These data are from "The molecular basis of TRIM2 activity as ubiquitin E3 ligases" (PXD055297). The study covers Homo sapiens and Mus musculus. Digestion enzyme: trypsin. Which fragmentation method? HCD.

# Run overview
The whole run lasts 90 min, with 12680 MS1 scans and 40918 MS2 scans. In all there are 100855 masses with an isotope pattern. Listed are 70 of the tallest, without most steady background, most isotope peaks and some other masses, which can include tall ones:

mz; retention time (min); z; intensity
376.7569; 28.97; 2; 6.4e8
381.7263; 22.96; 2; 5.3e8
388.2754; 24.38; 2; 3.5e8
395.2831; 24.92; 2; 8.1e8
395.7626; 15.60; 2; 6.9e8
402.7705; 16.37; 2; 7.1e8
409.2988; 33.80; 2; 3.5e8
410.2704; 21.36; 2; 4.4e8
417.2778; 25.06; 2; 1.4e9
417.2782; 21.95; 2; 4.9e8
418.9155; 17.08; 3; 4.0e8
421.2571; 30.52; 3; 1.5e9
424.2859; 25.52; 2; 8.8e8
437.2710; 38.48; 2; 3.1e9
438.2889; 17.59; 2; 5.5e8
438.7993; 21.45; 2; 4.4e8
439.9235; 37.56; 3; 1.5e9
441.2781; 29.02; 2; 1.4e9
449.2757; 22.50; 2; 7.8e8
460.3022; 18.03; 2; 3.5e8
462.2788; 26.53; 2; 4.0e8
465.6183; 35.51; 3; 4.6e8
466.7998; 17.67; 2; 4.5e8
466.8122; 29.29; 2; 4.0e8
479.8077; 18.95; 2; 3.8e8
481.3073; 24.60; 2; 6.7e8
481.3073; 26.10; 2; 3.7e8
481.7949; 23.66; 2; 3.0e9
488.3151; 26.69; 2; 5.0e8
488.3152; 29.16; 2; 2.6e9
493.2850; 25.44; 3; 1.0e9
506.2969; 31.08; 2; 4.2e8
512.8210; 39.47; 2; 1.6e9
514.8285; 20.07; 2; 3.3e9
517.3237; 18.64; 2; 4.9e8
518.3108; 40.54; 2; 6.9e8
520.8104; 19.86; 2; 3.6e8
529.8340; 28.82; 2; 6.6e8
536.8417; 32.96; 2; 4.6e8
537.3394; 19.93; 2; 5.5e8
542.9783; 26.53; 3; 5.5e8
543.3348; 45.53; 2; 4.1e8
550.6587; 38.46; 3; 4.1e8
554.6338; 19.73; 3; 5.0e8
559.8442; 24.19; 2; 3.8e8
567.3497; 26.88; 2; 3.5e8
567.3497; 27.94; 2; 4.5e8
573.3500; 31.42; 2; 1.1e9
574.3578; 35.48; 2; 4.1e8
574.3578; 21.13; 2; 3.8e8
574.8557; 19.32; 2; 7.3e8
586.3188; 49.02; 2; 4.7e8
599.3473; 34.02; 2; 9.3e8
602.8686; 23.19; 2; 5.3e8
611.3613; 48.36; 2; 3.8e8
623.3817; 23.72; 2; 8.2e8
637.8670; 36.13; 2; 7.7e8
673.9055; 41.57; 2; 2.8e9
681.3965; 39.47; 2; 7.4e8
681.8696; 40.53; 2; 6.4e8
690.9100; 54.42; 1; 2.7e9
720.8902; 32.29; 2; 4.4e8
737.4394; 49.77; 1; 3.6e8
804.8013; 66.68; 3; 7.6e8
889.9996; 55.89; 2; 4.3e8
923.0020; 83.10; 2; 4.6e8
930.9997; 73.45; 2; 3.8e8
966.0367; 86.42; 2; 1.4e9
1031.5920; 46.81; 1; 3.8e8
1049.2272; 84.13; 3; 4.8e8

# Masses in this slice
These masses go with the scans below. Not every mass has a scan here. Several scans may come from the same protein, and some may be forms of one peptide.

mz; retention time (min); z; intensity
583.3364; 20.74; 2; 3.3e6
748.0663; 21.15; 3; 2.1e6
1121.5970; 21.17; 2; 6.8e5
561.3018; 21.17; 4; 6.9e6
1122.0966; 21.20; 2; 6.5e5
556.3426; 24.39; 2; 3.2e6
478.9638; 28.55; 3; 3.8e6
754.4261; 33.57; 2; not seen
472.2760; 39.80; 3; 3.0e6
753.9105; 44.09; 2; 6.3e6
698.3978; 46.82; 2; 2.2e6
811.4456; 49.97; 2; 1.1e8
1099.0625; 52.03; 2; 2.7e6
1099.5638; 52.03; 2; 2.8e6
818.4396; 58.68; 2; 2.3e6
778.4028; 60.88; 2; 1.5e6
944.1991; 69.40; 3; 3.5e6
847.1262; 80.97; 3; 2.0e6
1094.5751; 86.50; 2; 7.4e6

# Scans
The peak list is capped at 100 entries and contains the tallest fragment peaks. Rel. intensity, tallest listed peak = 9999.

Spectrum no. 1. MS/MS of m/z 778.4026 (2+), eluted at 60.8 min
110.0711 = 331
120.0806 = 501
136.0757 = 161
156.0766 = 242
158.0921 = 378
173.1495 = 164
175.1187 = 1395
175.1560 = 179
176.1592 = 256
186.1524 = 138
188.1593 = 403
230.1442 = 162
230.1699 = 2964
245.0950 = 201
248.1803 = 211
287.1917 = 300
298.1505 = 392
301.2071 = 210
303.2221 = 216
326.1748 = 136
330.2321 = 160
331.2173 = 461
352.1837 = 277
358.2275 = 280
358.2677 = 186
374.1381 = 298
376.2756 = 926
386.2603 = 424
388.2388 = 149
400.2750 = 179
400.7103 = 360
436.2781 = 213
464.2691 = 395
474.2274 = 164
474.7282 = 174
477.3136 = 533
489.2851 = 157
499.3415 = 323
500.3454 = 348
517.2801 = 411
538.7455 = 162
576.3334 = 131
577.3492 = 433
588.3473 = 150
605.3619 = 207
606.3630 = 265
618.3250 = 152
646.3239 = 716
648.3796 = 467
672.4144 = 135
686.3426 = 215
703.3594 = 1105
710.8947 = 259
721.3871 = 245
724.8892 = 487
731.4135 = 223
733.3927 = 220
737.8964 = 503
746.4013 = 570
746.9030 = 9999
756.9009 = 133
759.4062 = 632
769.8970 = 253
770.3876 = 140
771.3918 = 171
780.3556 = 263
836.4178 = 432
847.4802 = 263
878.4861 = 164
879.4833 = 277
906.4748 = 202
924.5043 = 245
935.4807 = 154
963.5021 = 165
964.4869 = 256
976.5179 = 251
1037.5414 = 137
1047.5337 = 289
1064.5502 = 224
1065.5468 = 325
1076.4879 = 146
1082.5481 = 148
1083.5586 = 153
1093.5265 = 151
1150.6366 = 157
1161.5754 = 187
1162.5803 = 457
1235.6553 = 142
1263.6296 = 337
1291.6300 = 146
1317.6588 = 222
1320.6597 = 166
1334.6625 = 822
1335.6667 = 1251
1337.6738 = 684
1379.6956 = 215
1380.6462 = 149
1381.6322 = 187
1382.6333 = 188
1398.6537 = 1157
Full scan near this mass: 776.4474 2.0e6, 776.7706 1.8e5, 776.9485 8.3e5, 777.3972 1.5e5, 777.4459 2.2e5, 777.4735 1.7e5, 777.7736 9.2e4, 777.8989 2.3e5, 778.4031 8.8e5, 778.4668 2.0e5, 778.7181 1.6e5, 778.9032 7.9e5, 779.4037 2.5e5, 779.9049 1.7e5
Fragment assignments: 230.1699: cleaved tag; 175.1187: y1; 646.3239: b4; 759.4062: b5; 746.4013: precursor-CH4SO^2+; 120.0806: imm. F; 331.2173: b1; 517.2801: b3; 158.0921: y1-NH3; 1064.5502: b8; 731.4135: a5; 303.2221: a1; 906.4748: b6; 963.5021: b7; 878.4861: a6; 489.2851: a3; 618.3250: a4; 388.2388: b2
Ranking:
1. [+229.1629]-TGEEIFGTIGM[+15.9949]R	0.90
From: Protein arginine N-methyltransferase 1 (Prmt1, Q9JIF0)

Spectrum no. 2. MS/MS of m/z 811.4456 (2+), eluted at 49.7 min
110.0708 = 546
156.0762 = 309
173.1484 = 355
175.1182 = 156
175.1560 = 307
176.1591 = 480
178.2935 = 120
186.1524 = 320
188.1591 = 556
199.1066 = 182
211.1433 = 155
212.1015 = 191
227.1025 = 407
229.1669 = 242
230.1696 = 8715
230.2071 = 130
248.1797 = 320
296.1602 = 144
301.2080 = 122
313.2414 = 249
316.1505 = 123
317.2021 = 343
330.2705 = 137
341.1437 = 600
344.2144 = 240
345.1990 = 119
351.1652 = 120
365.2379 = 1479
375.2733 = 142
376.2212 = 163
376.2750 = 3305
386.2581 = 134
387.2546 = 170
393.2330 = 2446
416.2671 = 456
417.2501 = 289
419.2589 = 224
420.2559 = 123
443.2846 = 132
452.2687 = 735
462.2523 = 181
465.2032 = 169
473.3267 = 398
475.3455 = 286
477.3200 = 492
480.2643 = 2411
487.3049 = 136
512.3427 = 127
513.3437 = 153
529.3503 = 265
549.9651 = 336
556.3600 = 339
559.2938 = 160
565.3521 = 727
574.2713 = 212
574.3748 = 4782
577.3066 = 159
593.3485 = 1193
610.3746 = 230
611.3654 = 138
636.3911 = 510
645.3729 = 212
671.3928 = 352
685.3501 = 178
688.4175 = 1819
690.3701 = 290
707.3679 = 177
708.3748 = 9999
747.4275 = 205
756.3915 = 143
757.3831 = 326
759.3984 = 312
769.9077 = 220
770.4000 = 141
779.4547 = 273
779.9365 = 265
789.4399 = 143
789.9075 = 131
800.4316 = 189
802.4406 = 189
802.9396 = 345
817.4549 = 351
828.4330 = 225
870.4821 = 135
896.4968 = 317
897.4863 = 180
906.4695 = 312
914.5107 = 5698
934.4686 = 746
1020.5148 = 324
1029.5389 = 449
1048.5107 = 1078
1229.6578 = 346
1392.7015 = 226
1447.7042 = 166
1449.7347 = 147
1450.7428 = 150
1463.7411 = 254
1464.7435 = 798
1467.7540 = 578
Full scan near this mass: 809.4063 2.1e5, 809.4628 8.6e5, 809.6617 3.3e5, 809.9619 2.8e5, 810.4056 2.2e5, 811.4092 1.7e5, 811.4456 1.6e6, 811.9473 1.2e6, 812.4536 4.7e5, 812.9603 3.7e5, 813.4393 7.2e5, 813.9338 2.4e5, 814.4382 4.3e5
Fragment assignments: 708.3748: b4; 230.1696: cleaved tag; 914.5107: y6; 574.3748: y3; 376.2750: y1; 393.2330: b1; 480.2643: b2; 688.4175: y4; 365.2379: a1; 593.3485: b3; 1048.5107: b7; 934.4686: b6; 452.2687: a2; 565.3521: a3; 341.1437: internal PEN; 477.3200: y2; 1029.5389: y7; 227.1025: internal PE; 671.3928: y4-NH3; 817.4549: y5; 1229.6578: y9; 802.9396: precursor-H2O^2+ isotope; 556.3600: y3-H2O; 1020.5148: a7; 896.4968: y6-H2O; 906.4695: a6; 690.3701: b4-H2O; 212.1015: internal NP; 802.4406: precursor-H2O^2+; 800.4316: y5-NH3; 199.1066: internal PT; 462.2523: b2-H2O; 897.4863: y6-NH3; 316.1505: internal SLD
Ranking:
1. [+229.1629]-YSLDPENPTK[+229.1629]	0.99
From: Large ribosomal subunit protein uL22 (Rpl17, Q9CPR4)

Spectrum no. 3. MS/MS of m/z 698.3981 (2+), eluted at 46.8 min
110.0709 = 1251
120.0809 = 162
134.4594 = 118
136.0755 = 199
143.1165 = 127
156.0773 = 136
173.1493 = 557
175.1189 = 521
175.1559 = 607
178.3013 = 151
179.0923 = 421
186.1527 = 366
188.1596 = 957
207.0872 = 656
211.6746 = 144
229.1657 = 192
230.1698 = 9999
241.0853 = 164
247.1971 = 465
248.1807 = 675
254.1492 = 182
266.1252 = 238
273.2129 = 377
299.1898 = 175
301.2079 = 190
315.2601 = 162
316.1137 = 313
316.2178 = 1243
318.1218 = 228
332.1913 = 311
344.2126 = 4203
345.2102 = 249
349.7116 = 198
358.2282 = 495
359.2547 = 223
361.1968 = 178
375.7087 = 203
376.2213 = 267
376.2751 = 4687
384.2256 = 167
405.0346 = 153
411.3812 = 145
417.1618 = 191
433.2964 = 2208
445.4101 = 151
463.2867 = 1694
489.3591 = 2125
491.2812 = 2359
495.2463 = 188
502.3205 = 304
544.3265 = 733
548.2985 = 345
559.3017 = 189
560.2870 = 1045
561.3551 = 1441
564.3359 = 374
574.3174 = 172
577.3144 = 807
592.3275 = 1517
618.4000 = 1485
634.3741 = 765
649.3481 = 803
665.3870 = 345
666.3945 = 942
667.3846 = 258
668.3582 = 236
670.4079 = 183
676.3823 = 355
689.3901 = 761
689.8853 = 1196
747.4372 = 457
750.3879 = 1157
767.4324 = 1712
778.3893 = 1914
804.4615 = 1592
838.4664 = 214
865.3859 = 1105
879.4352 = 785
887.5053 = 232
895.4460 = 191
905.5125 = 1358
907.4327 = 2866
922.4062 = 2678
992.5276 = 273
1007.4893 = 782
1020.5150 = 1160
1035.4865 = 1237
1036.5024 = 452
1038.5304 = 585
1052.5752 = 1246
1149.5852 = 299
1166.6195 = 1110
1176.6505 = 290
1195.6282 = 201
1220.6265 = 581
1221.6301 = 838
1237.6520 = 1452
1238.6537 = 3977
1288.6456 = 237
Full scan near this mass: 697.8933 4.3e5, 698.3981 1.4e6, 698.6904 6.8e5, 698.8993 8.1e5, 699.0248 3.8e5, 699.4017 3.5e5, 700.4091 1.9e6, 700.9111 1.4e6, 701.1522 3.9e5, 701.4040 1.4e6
Fragment assignments: 230.1698: cleaved tag; 376.2751: y1; 344.2126: b1; 907.4327: b6; 491.2812: b2; 489.3591: y2; 778.3893: b5; 463.2867: a2; 804.4615: y5; 592.3275: b3; 618.4000: y3; 905.5125: y6; 1052.5752: y7; 316.2178: a1; 689.8853: precursor-NH3^2+; 1020.5150: b7; 649.3481: b4; 879.4352: a6; 689.3901: precursor-H2O^2+; 747.4372: y4; 564.3359: a3; 316.1137: internal GEE; 992.5276: a7; 887.5053: y6-H2O; 417.1618: internal TGEE; 574.3174: b3-H2O; 120.0809: imm. F
Ranking:
1. [+229.1629]-NFTGEEIK[+229.1629]	0.99
From: Ornithine transcarbamylase, mitochondrial (OTC, P00480, Homo sapiens)

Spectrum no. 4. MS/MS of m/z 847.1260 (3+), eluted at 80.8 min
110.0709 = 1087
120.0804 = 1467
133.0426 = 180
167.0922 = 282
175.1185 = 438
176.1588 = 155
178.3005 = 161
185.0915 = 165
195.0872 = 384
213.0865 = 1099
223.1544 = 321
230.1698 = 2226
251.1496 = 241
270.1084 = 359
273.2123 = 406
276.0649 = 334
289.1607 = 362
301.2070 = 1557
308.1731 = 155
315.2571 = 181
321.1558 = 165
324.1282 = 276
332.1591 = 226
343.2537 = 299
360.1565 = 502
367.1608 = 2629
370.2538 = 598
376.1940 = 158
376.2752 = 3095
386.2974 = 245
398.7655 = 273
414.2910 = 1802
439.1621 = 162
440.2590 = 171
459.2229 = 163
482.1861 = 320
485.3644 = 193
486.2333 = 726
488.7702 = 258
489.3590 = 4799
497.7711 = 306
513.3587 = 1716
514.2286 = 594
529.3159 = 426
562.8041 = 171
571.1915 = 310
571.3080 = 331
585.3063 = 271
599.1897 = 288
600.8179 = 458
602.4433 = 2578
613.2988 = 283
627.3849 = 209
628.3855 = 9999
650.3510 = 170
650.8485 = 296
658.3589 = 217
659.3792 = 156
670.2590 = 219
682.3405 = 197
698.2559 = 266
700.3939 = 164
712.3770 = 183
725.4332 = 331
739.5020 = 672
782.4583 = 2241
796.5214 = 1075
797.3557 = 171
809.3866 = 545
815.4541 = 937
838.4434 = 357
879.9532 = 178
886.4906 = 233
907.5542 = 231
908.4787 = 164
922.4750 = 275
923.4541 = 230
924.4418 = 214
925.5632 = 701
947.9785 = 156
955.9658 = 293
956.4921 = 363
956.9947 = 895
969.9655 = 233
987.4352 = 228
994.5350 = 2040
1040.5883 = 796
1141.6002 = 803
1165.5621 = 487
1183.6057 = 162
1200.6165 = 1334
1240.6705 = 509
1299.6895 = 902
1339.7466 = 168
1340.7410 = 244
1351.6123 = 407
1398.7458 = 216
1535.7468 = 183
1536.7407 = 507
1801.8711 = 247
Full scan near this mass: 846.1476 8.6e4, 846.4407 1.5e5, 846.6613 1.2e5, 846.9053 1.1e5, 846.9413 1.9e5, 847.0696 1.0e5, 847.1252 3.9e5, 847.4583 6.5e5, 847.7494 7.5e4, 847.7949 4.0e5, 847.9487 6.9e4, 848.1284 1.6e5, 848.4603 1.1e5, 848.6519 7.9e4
Fragment assignments: 628.3855: b4; 489.3590: y2; 376.2752: y1; 367.1608: internal DPGP; 602.4433: y3; 782.4583: b6; 230.1698: cleaved tag; 994.5350: b8; 414.2910: b2; 513.3587: b3; 301.2070: b1; 120.0804: imm. F; 1200.6165: y8; 213.0865: internal DP; 110.0709: imm. H; 796.5214: y5; 1299.6895: y9; 1141.6002: b9; 1040.5883: y7; 925.5632: y6; 739.5020: y4; 370.2538: y4^2+; 514.2286: internal PGPDF; 1240.6705: b10; 360.1565: internal PDF; 600.8179: y8^2+; 273.2123: a1; 195.0872: internal GH; 956.4921: y15^2+; 270.1084: internal DPG; 276.0649: internal C[+57.0215]D; 725.4332: b5; 223.1544: internal HI-CO; 613.2988: internal PGPDFV; 167.0922: internal GH-CO; 324.1282: internal EGH; 398.7655: y5^2+; 386.2974: a2; 1340.7410: b11 isotope; 251.1496: internal HI; 907.5542: y6-H2O; 1398.7458: y10; 485.3644: a3; 133.0426: imm. C(cam); 650.3510: y9^2+; 1339.7466: b11; 185.0915: internal DP-CO; 459.2229: internal PDFV; 1183.6057: y8-NH3; 947.9785: y15-NH3^2+; 308.1731: internal GHI
Ranking:
1. [+229.1629]-ALVDPGPDFVVC[+57.0215]DEGHILK[+229.1629]	0.99
From: Transcriptional regulator ATRX (Atrx, Q61687)

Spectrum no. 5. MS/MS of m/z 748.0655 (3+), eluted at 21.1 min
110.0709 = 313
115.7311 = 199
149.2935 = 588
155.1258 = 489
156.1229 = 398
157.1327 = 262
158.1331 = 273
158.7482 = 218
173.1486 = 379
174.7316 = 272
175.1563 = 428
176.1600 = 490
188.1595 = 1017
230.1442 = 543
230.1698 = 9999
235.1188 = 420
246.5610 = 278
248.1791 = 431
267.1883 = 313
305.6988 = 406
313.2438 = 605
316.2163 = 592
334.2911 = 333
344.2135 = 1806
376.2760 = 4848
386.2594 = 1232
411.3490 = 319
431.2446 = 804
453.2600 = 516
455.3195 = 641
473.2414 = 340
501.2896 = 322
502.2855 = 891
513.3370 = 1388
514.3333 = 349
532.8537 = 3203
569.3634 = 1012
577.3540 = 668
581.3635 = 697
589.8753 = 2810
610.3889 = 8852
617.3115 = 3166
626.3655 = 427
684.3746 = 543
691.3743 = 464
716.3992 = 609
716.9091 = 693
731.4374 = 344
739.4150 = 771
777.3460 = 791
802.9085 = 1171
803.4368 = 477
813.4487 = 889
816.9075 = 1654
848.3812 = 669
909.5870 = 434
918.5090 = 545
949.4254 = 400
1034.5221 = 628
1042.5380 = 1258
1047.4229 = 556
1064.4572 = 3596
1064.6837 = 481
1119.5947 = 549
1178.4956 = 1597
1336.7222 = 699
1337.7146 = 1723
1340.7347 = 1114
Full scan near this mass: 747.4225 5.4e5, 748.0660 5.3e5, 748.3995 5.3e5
Fragment assignments: 230.1698: cleaved tag; 610.3889: y3; 376.2760: y1; 1064.4572: b8; 532.8537: y5^2+; 617.3115: b4; 589.8753: y6^2+; 344.2135: b1; 816.9075: b11^2+; 1178.4956: b9; 513.3370: y2; 569.3634: internal NPK[+229.1629]; 502.2855: b3; 813.4487: y10^2+; 431.2446: b2; 777.3460: b5; 581.3635: y6-NH3^2+; 848.3812: b6; 455.3195: internal PK[+229.1629]; 316.2163: a1; 1047.4229: b8-NH3; 235.1188: internal PH; 305.6988: y3^2+; 949.4254: b7; 110.0709: imm. H
Ranking:
1. [+229.1629]-NSADC[+57.0215]ATDNPK[+229.1629]PHK[+229.1629]	0.99
From: Transcriptional regulator ATRX (Atrx, Q61687)

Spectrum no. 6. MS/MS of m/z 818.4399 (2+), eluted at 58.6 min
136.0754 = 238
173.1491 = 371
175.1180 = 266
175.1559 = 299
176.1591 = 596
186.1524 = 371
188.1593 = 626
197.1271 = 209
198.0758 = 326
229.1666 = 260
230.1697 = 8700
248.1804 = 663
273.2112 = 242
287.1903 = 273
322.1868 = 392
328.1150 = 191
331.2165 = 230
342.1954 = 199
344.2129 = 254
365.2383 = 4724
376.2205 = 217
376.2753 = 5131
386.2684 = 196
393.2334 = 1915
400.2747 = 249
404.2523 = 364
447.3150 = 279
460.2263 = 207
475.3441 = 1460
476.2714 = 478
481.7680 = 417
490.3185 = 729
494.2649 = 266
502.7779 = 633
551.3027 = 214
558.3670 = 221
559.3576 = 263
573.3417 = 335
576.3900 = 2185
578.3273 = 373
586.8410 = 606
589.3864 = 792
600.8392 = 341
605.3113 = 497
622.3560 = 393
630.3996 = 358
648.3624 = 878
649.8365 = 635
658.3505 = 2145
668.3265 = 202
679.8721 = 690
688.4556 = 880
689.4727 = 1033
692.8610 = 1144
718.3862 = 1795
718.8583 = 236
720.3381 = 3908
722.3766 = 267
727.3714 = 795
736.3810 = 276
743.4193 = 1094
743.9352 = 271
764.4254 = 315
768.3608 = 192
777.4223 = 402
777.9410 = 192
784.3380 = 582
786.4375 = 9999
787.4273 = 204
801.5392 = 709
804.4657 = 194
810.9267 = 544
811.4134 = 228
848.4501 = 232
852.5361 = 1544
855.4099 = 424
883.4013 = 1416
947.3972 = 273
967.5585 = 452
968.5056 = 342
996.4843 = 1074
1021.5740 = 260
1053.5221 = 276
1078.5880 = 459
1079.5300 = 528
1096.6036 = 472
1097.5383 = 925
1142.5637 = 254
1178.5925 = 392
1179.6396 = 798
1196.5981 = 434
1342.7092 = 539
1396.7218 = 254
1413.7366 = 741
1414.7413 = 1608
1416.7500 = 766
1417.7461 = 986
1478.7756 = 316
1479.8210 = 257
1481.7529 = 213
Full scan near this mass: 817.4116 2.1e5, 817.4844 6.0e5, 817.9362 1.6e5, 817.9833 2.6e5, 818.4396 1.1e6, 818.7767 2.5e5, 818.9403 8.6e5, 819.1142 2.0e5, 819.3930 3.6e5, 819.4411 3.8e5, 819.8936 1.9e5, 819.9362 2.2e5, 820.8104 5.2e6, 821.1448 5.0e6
Fragment assignments: 786.4375: precursor-CH4SO^2+; 230.1697: cleaved tag; 376.2753: y1; 365.2383: a1; 720.3381: b4-CH4SO; 576.3900: y3; 393.2334: b1; 852.5361: y5; 475.3441: y2; 883.4013: b5-CH4SO; 996.4843: b6-CH4SO; 689.4727: y4; 1097.5383: b7-CH4SO; 1179.6396: y8-CH4SO; 784.3380: b4; 605.3113: b3-CH4SO; 476.2714: b2-CH4SO; 1096.6036: y7; 1078.5880: y7-H2O; 967.5585: y6; 1196.5981: b8-CH4SO; 947.3972: b5; 559.3576: y3-NH3; 136.0754: imm. Y
Ranking:
1. [+229.1629]-YM[+15.9949]EDYLTVK[+229.1629]	0.99
From: Protein arginine N-methyltransferase 1 (Prmt1, Q9JIF0)

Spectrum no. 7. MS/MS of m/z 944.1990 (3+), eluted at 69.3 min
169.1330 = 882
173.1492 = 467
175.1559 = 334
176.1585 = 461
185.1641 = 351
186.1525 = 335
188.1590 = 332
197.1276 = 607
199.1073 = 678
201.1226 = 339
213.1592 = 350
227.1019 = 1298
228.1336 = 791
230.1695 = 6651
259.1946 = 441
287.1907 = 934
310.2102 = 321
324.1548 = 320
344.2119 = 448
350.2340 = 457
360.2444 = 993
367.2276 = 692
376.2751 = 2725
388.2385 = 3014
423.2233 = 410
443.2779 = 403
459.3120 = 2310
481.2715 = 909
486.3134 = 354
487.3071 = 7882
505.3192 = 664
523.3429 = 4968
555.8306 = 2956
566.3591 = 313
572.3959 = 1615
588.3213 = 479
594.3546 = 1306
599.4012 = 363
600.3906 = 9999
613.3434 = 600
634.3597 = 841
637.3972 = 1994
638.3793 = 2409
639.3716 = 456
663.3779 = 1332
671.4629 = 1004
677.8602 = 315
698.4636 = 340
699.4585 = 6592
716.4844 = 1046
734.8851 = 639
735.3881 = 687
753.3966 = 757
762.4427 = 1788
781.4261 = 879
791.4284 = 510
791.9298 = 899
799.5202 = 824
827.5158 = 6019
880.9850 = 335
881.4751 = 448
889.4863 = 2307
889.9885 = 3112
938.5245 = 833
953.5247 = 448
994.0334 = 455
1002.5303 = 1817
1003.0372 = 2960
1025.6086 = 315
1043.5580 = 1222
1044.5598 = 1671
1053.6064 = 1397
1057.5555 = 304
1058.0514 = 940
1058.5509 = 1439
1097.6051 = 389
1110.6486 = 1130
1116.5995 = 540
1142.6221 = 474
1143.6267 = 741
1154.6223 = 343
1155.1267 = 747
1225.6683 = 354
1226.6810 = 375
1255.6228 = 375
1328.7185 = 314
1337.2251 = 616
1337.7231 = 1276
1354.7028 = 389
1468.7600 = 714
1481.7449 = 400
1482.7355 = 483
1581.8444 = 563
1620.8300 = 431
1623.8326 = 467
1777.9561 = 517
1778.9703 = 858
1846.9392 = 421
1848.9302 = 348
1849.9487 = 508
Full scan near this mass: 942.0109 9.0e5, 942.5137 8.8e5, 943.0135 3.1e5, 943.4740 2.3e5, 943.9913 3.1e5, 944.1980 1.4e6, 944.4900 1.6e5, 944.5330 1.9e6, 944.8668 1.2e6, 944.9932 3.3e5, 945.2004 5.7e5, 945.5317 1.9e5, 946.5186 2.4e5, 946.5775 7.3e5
Fragment assignments: 600.3906: b4; 487.3071: b3; 230.1695: cleaved tag; 699.4585: b5; 827.5158: b6; 523.3429: y2; 889.9885: y11^2+ isotope; 388.2385: b2; 1003.0372: y13^2+ isotope; 555.8306: y5^2+; 376.2751: y1; 459.3120: a3; 889.4863: y11^2+; 1002.5303: y13^2+; 572.3959: a4; 1058.5509: y14-NH3^2+ isotope; 1053.6064: b8; 227.1019: internal PE; 1110.6486: y5; 671.4629: a5; 360.2444: a2; 1058.0514: y14-NH3^2+; 287.1907: b1; 791.9298: y9^2+ isotope; 169.1330: internal PV-CO; 1778.9703: y11 isotope; 938.5245: precursor-NH3^3+; 799.5202: a6; 228.1336: internal VQ; 753.3966: y4; 1155.1267: b17^2+ isotope; 1468.7600: y8; 735.3881: y4-H2O; 199.1073: internal PE-CO; 734.8851: y8^2+; 197.1276: internal PV; 613.3434: y6^2+; 1581.8444: y9; 1777.9561: y11; 791.4284: y9^2+; 588.3213: internal DK[+229.1629]D; 259.1946: a1; 423.2233: internal PEPV; 1226.6810: y6 isotope; 1225.6683: y6; 185.1641: internal VI-CO; 213.1592: internal VI; 1154.6223: b17^2+; 201.1226: internal TV; 310.2102: internal PVL; 324.1548: internal PEP; 677.8602: y7^2+; 1057.5555: y14-H2O^2+
Ranking:
1. [+229.1629]-GTVIVQPEPVLNEDK[+229.1629]DDFK[+229.1629]	0.99
From: Transcriptional regulator ATRX (Atrx, Q61687)

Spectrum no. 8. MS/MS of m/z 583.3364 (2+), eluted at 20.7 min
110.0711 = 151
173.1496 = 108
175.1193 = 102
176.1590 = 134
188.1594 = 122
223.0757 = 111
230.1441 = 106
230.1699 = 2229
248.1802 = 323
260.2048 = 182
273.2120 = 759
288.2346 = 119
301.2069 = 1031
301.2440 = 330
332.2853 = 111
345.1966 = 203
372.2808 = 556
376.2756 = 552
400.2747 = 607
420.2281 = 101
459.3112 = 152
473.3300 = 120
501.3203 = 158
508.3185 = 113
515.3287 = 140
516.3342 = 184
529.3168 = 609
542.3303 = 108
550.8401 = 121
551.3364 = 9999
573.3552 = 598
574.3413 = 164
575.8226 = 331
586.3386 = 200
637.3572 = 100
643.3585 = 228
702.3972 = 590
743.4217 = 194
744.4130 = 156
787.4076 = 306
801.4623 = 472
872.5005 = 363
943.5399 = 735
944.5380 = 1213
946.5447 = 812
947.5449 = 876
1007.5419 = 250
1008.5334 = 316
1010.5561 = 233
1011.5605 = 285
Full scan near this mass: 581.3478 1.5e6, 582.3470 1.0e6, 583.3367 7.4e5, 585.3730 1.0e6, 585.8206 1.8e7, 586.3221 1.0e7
Fragment assignments: 551.3364: precursor-CH4SO^2+; 230.1699: cleaved tag; 301.2069: b1; 273.2120: a1; 529.3168: b3; 400.2747: b2; 573.3552: y4-CH4SO; 702.3972: y5-CH4SO; 372.2808: a2; 376.2756: y1; 801.4623: y6-CH4SO; 643.3585: b5; 586.3386: b4; 516.3342: y3-CH4SO; 501.3203: a3; 459.3112: y2-CH4SO; 637.3572: y4
Ranking:
1. [+229.1629]-AVEGGM[+15.9949]K[+229.1629]	0.99
From: CD63 antigen (Cd63, P41731)

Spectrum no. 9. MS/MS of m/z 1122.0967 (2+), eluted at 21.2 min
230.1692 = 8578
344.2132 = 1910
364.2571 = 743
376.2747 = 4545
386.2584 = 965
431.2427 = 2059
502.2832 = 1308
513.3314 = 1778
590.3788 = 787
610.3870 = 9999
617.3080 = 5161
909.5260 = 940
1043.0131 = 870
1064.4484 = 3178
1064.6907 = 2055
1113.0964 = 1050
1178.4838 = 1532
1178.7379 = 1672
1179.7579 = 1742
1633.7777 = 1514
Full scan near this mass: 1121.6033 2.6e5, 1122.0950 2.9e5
Fragment assignments: 610.3870: y3; 230.1692: cleaved tag; 617.3080: b4; 376.2747: y1; 1064.4484: b8; 431.2427: b2; 1064.6907: y5; 344.2132: b1; 513.3314: y2; 1178.7379: y6; 1178.4838: b9; 502.2832: b3; 1113.0964: precursor-NH3^2+
Ranking:
1. [+229.1629]-NSADC[+57.0215]ATDNPK[+229.1629]PHK[+229.1629] via the M+1 peak	0.99
From: Transcriptional regulator ATRX (Atrx, Q61687)

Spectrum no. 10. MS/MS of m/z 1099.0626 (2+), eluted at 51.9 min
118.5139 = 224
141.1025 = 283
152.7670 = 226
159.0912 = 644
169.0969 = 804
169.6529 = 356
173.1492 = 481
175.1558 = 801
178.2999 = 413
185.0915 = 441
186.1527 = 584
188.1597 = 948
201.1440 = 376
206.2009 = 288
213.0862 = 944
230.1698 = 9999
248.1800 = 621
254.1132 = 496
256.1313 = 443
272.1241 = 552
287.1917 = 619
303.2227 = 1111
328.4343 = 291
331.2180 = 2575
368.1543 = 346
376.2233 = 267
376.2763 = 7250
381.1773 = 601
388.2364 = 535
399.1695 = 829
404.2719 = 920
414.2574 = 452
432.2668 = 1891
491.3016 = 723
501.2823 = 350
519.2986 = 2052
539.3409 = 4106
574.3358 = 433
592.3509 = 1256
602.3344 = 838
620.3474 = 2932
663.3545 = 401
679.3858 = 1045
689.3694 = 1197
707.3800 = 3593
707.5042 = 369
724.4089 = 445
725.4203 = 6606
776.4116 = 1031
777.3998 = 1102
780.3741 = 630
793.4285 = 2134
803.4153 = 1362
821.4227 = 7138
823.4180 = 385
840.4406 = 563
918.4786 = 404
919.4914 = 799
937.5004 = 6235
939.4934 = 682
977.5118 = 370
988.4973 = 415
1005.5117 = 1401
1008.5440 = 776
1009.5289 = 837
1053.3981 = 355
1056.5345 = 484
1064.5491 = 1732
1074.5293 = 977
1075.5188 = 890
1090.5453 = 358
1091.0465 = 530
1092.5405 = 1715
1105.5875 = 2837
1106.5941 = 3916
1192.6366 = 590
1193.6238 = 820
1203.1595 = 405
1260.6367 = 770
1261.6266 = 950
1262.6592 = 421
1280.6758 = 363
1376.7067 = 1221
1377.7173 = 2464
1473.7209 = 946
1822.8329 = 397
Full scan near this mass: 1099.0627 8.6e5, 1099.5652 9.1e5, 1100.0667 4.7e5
Fragment assignments: 230.1698: cleaved tag; 376.2763: y1; 821.4227: b6; 725.4203: y3; 937.5004: y5; 539.3409: y2; 707.3800: b5; 620.3474: b4; 1105.5875: y7; 331.2180: b1; 793.4285: a6; 519.2986: b3; 432.2668: b2; 1064.5491: a9; 1092.5405: b9; 1005.5117: b8; 803.4153: b6-H2O; 592.3509: a4; 1376.7067: y10; 689.3694: b5-H2O; 303.2227: a1; 679.3858: a5; 1074.5293: b9-H2O; 1473.7209: y11-NH3; 213.0862: internal PD; 404.2719: a2; 1075.5188: b9-NH3; 602.3344: b4-H2O; 399.1695: internal PDW; 169.0969: internal PA; 919.4914: y5-H2O; 1008.5440: y6; 1260.6367: b11; 491.3016: a3; 159.0912: imm. W; 381.1773: internal PAPD; 840.4406: y4; 272.1241: internal PSS; 1091.0465: precursor-NH3^2+ isotope; 254.1132: internal PSS-H2O; 414.2574: b2-H2O; 256.1313: internal SPA; 185.0915: internal PS; 918.4786: b7; 823.4180: y4-NH3; 977.5118: a8; 1090.5453: precursor-NH3^2+; 141.1025: internal PA-CO
Ranking:
1. [+229.1629]-TTSTSNPSSPAPDWYK[+229.1629]	0.99
From: Transcriptional regulator ATRX (Atrx, Q61687)

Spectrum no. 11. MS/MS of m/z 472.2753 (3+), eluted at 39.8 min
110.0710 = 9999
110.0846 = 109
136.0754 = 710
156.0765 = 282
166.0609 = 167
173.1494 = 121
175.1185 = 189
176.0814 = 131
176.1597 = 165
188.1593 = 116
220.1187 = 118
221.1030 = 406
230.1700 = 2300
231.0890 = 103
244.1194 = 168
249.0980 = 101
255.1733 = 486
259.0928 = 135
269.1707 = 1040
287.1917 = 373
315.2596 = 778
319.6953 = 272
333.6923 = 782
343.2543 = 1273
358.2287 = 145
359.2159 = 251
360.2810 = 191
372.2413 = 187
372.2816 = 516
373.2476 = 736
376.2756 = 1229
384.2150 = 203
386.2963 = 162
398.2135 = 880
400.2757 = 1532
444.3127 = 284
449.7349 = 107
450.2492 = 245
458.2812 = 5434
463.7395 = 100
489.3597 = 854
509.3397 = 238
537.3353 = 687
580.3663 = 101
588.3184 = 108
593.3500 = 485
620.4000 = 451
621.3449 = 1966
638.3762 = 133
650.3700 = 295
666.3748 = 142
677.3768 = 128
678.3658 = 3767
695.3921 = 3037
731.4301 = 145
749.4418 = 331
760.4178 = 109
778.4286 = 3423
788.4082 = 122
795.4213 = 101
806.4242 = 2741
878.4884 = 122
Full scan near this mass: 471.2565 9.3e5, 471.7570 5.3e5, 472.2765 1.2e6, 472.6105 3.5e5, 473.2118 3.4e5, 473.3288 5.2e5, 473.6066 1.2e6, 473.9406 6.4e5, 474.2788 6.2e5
Fragment assignments: 110.0710: imm. H; 230.1700: cleaved tag; 400.2757: b2; 376.2756: y1; 269.1707: b3^2+; 398.2135: b5^2+; 489.3597: y2; 333.6923: b4^2+; 537.3353: b3; 372.2816: a2; 620.4000: y3; 287.1917: b1; 749.4418: y4; 509.3397: a3; 731.4301: y4-H2O; 666.3748: b4; 878.4884: y5; 795.4213: b5
Ranking:
1. [+229.1629]-GIHEEMLK[+229.1629]	0.99
From: Protein arginine N-methyltransferase 1 (Prmt1, Q9JIF0) (or a close relative)

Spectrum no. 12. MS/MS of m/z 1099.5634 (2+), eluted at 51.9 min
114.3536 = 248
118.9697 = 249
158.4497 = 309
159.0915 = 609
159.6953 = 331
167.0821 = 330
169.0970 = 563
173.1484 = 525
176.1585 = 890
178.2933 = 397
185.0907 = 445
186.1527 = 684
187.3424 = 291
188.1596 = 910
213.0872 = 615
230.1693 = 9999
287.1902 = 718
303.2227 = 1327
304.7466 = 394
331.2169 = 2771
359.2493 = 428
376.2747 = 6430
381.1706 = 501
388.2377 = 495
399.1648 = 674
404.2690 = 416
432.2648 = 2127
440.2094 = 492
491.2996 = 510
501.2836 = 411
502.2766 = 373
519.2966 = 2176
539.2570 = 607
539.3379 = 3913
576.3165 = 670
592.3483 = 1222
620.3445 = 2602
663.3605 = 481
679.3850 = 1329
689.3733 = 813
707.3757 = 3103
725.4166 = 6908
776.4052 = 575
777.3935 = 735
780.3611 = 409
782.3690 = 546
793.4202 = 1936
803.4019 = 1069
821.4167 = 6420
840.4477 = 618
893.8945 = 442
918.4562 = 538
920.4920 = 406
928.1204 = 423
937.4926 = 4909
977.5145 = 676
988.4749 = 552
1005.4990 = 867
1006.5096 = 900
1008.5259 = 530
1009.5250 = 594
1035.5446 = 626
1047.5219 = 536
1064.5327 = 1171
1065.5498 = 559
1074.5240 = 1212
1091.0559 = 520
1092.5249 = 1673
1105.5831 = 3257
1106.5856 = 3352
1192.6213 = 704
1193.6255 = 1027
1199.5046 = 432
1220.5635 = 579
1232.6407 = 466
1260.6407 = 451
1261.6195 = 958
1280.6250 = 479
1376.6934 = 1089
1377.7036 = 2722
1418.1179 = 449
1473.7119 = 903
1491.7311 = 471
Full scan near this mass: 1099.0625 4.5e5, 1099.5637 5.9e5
Fragment assignments: 230.1693: cleaved tag; 725.4166: y3; 376.2747: y1; 821.4167: b6; 937.4926: y5; 539.3379: y2; 1106.5856: y7 isotope; 1105.5831: y7; 707.3757: b5; 331.2169: b1; 1377.7036: y10 isotope; 620.3445: b4; 519.2966: b3; 432.2648: b2; 793.4202: a6; 1092.5249: b9; 679.3850: a5; 303.2227: a1; 592.3483: a4; 1074.5240: b9-H2O; 1064.5327: a9; 1376.6934: y10; 803.4019: b6-H2O; 1193.6255: y8 isotope; 1473.7119: y11-NH3; 1006.5096: b8 isotope; 1005.4990: b8; 1192.6213: y8; 399.1648: internal PDW; 840.4477: y4; 213.0872: internal PD; 159.0915: imm. W; 1009.5250: y6 isotope; 169.0970: internal PA; 988.4749: b8-NH3; 1008.5259: y6; 491.2996: a3; 440.2094: internal PSSPA; 185.0907: internal PS; 359.2493: y1-NH3; 404.2690: a2; 501.2836: b3-H2O; 167.0821: internal PS-H2O
Ranking:
1. [+229.1629]-TTSTSNPSSPAPDWYK[+229.1629] via the M+1 peak	0.99
From: Transcriptional regulator ATRX (Atrx, Q61687)

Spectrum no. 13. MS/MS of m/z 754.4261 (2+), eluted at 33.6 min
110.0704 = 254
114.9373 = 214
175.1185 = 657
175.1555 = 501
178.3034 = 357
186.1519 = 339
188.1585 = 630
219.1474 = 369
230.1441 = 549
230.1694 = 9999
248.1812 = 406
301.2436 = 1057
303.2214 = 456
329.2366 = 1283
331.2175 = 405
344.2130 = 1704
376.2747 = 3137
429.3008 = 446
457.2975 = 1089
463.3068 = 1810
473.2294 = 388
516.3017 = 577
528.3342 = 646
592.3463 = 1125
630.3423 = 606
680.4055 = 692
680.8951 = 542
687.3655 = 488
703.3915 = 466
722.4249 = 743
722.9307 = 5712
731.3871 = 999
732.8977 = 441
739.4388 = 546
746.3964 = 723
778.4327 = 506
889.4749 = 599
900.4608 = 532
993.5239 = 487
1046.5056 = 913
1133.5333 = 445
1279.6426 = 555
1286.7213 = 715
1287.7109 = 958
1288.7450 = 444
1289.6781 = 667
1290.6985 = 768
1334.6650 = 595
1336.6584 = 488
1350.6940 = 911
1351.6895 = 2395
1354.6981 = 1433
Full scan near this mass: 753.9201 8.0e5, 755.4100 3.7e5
Fragment assignments: -
Ranking: not identified

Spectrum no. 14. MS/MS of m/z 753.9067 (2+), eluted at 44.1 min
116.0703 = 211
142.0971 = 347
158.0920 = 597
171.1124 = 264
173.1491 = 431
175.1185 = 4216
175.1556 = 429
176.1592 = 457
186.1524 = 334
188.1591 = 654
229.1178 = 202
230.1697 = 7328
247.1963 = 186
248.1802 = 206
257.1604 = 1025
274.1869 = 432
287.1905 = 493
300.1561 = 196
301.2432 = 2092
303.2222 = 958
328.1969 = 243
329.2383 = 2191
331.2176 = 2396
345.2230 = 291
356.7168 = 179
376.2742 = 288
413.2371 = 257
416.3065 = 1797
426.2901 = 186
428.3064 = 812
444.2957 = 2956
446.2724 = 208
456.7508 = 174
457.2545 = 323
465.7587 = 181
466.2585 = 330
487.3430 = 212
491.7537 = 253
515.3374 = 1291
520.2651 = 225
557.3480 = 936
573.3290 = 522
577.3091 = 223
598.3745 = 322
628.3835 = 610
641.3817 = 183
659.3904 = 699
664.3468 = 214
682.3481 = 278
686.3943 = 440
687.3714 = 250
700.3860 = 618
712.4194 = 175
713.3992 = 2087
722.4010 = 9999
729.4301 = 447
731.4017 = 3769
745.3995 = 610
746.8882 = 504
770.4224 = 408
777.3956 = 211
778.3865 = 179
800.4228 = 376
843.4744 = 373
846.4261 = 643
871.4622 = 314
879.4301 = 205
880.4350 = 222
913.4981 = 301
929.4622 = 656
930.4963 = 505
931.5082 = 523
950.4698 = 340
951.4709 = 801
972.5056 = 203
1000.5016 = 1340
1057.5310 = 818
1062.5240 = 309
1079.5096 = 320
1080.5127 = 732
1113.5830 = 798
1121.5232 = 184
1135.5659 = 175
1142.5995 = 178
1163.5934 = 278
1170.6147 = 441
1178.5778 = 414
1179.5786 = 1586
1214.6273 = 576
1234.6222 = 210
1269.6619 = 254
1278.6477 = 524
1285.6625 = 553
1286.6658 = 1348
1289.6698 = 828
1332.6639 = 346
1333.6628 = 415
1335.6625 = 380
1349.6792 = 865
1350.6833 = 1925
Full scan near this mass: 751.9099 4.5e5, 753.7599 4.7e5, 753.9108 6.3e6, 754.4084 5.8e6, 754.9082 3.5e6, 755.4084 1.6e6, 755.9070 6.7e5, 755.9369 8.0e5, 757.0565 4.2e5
Fragment assignments: 230.1697: cleaved tag; 175.1185: y1; 329.2383: b1; 301.2432: a1; 257.1604: y2-NH3; 557.3480: b3; 428.3064: b2; 628.3835: b4; 745.3995: precursor-NH3^2+; 158.0920: y1-NH3; 930.4963: b7; 729.4301: b5; 274.1869: y2; 1178.5778: y11; 843.4744: b6; 950.4698: y9; 1079.5096: y10; 345.2230: y3; 328.1969: y3-NH3; 577.3091: y5; 880.4350: y8 isotope; 664.3468: y6; 446.2724: y4; 879.4301: y8; 300.1561: internal VEA; 778.3865: y7
Ranking:
1. [+229.1629]-VVEATNSMTAVR	0.90
From: Transcriptional regulator ATRX (Atrx, Q61687)

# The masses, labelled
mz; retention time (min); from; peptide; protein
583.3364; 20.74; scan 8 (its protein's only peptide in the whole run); [+229.1629]-AVEGGM[+15.9949]K[+229.1629]; Cd63 (rests on one peptide)
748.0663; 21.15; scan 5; [+229.1629]-NSADC[+57.0215]ATDNPK[+229.1629]PHK[+229.1629]; Atrx
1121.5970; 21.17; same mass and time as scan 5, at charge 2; [+229.1629]-NSADC[+57.0215]ATDNPK[+229.1629]PHK[+229.1629]; Atrx
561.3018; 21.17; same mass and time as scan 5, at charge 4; [+229.1629]-NSADC[+57.0215]ATDNPK[+229.1629]PHK[+229.1629]; Atrx
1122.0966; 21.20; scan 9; [+229.1629]-NSADC[+57.0215]ATDNPK[+229.1629]PHK[+229.1629] via the M+1 peak; Atrx
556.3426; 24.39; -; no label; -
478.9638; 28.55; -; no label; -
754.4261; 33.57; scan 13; no label; -
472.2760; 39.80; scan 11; [+229.1629]-GIHEEMLK[+229.1629]; Prmt1 (or a close relative)
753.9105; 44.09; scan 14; [+229.1629]-VVEATNSMTAVR; Atrx
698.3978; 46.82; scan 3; [+229.1629]-NFTGEEIK[+229.1629]; OTC
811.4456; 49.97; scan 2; [+229.1629]-YSLDPENPTK[+229.1629]; Rpl17
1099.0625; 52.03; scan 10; [+229.1629]-TTSTSNPSSPAPDWYK[+229.1629]; Atrx
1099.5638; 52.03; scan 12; [+229.1629]-TTSTSNPSSPAPDWYK[+229.1629] via the M+1 peak; Atrx
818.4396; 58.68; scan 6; [+229.1629]-YM[+15.9949]EDYLTVK[+229.1629]; Prmt1
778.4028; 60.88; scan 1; [+229.1629]-TGEEIFGTIGM[+15.9949]R; Prmt1
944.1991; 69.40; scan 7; [+229.1629]-GTVIVQPEPVLNEDK[+229.1629]DDFK[+229.1629]; Atrx
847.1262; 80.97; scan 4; [+229.1629]-ALVDPGPDFVVC[+57.0215]DEGHILK[+229.1629]; Atrx
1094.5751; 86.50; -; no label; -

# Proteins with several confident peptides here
- Scans 1, 6 and 11: 3 peptides of Protein arginine N-methyltransferase 1 (Prmt1, Q9JIF0). These scans cover residues 61-68 and 318-338 of its 371 residues. 1 of the peptides could also come from a close relative.
- Scans 4, 5, 7, 9, 10, 12 and 14: 5 peptides of Transcriptional regulator ATRX (Atrx, Q61687). These scans cover residues 123-141, 690-703, 1692-1710, 1971-1986 and 2318-2329 of its 2476 residues.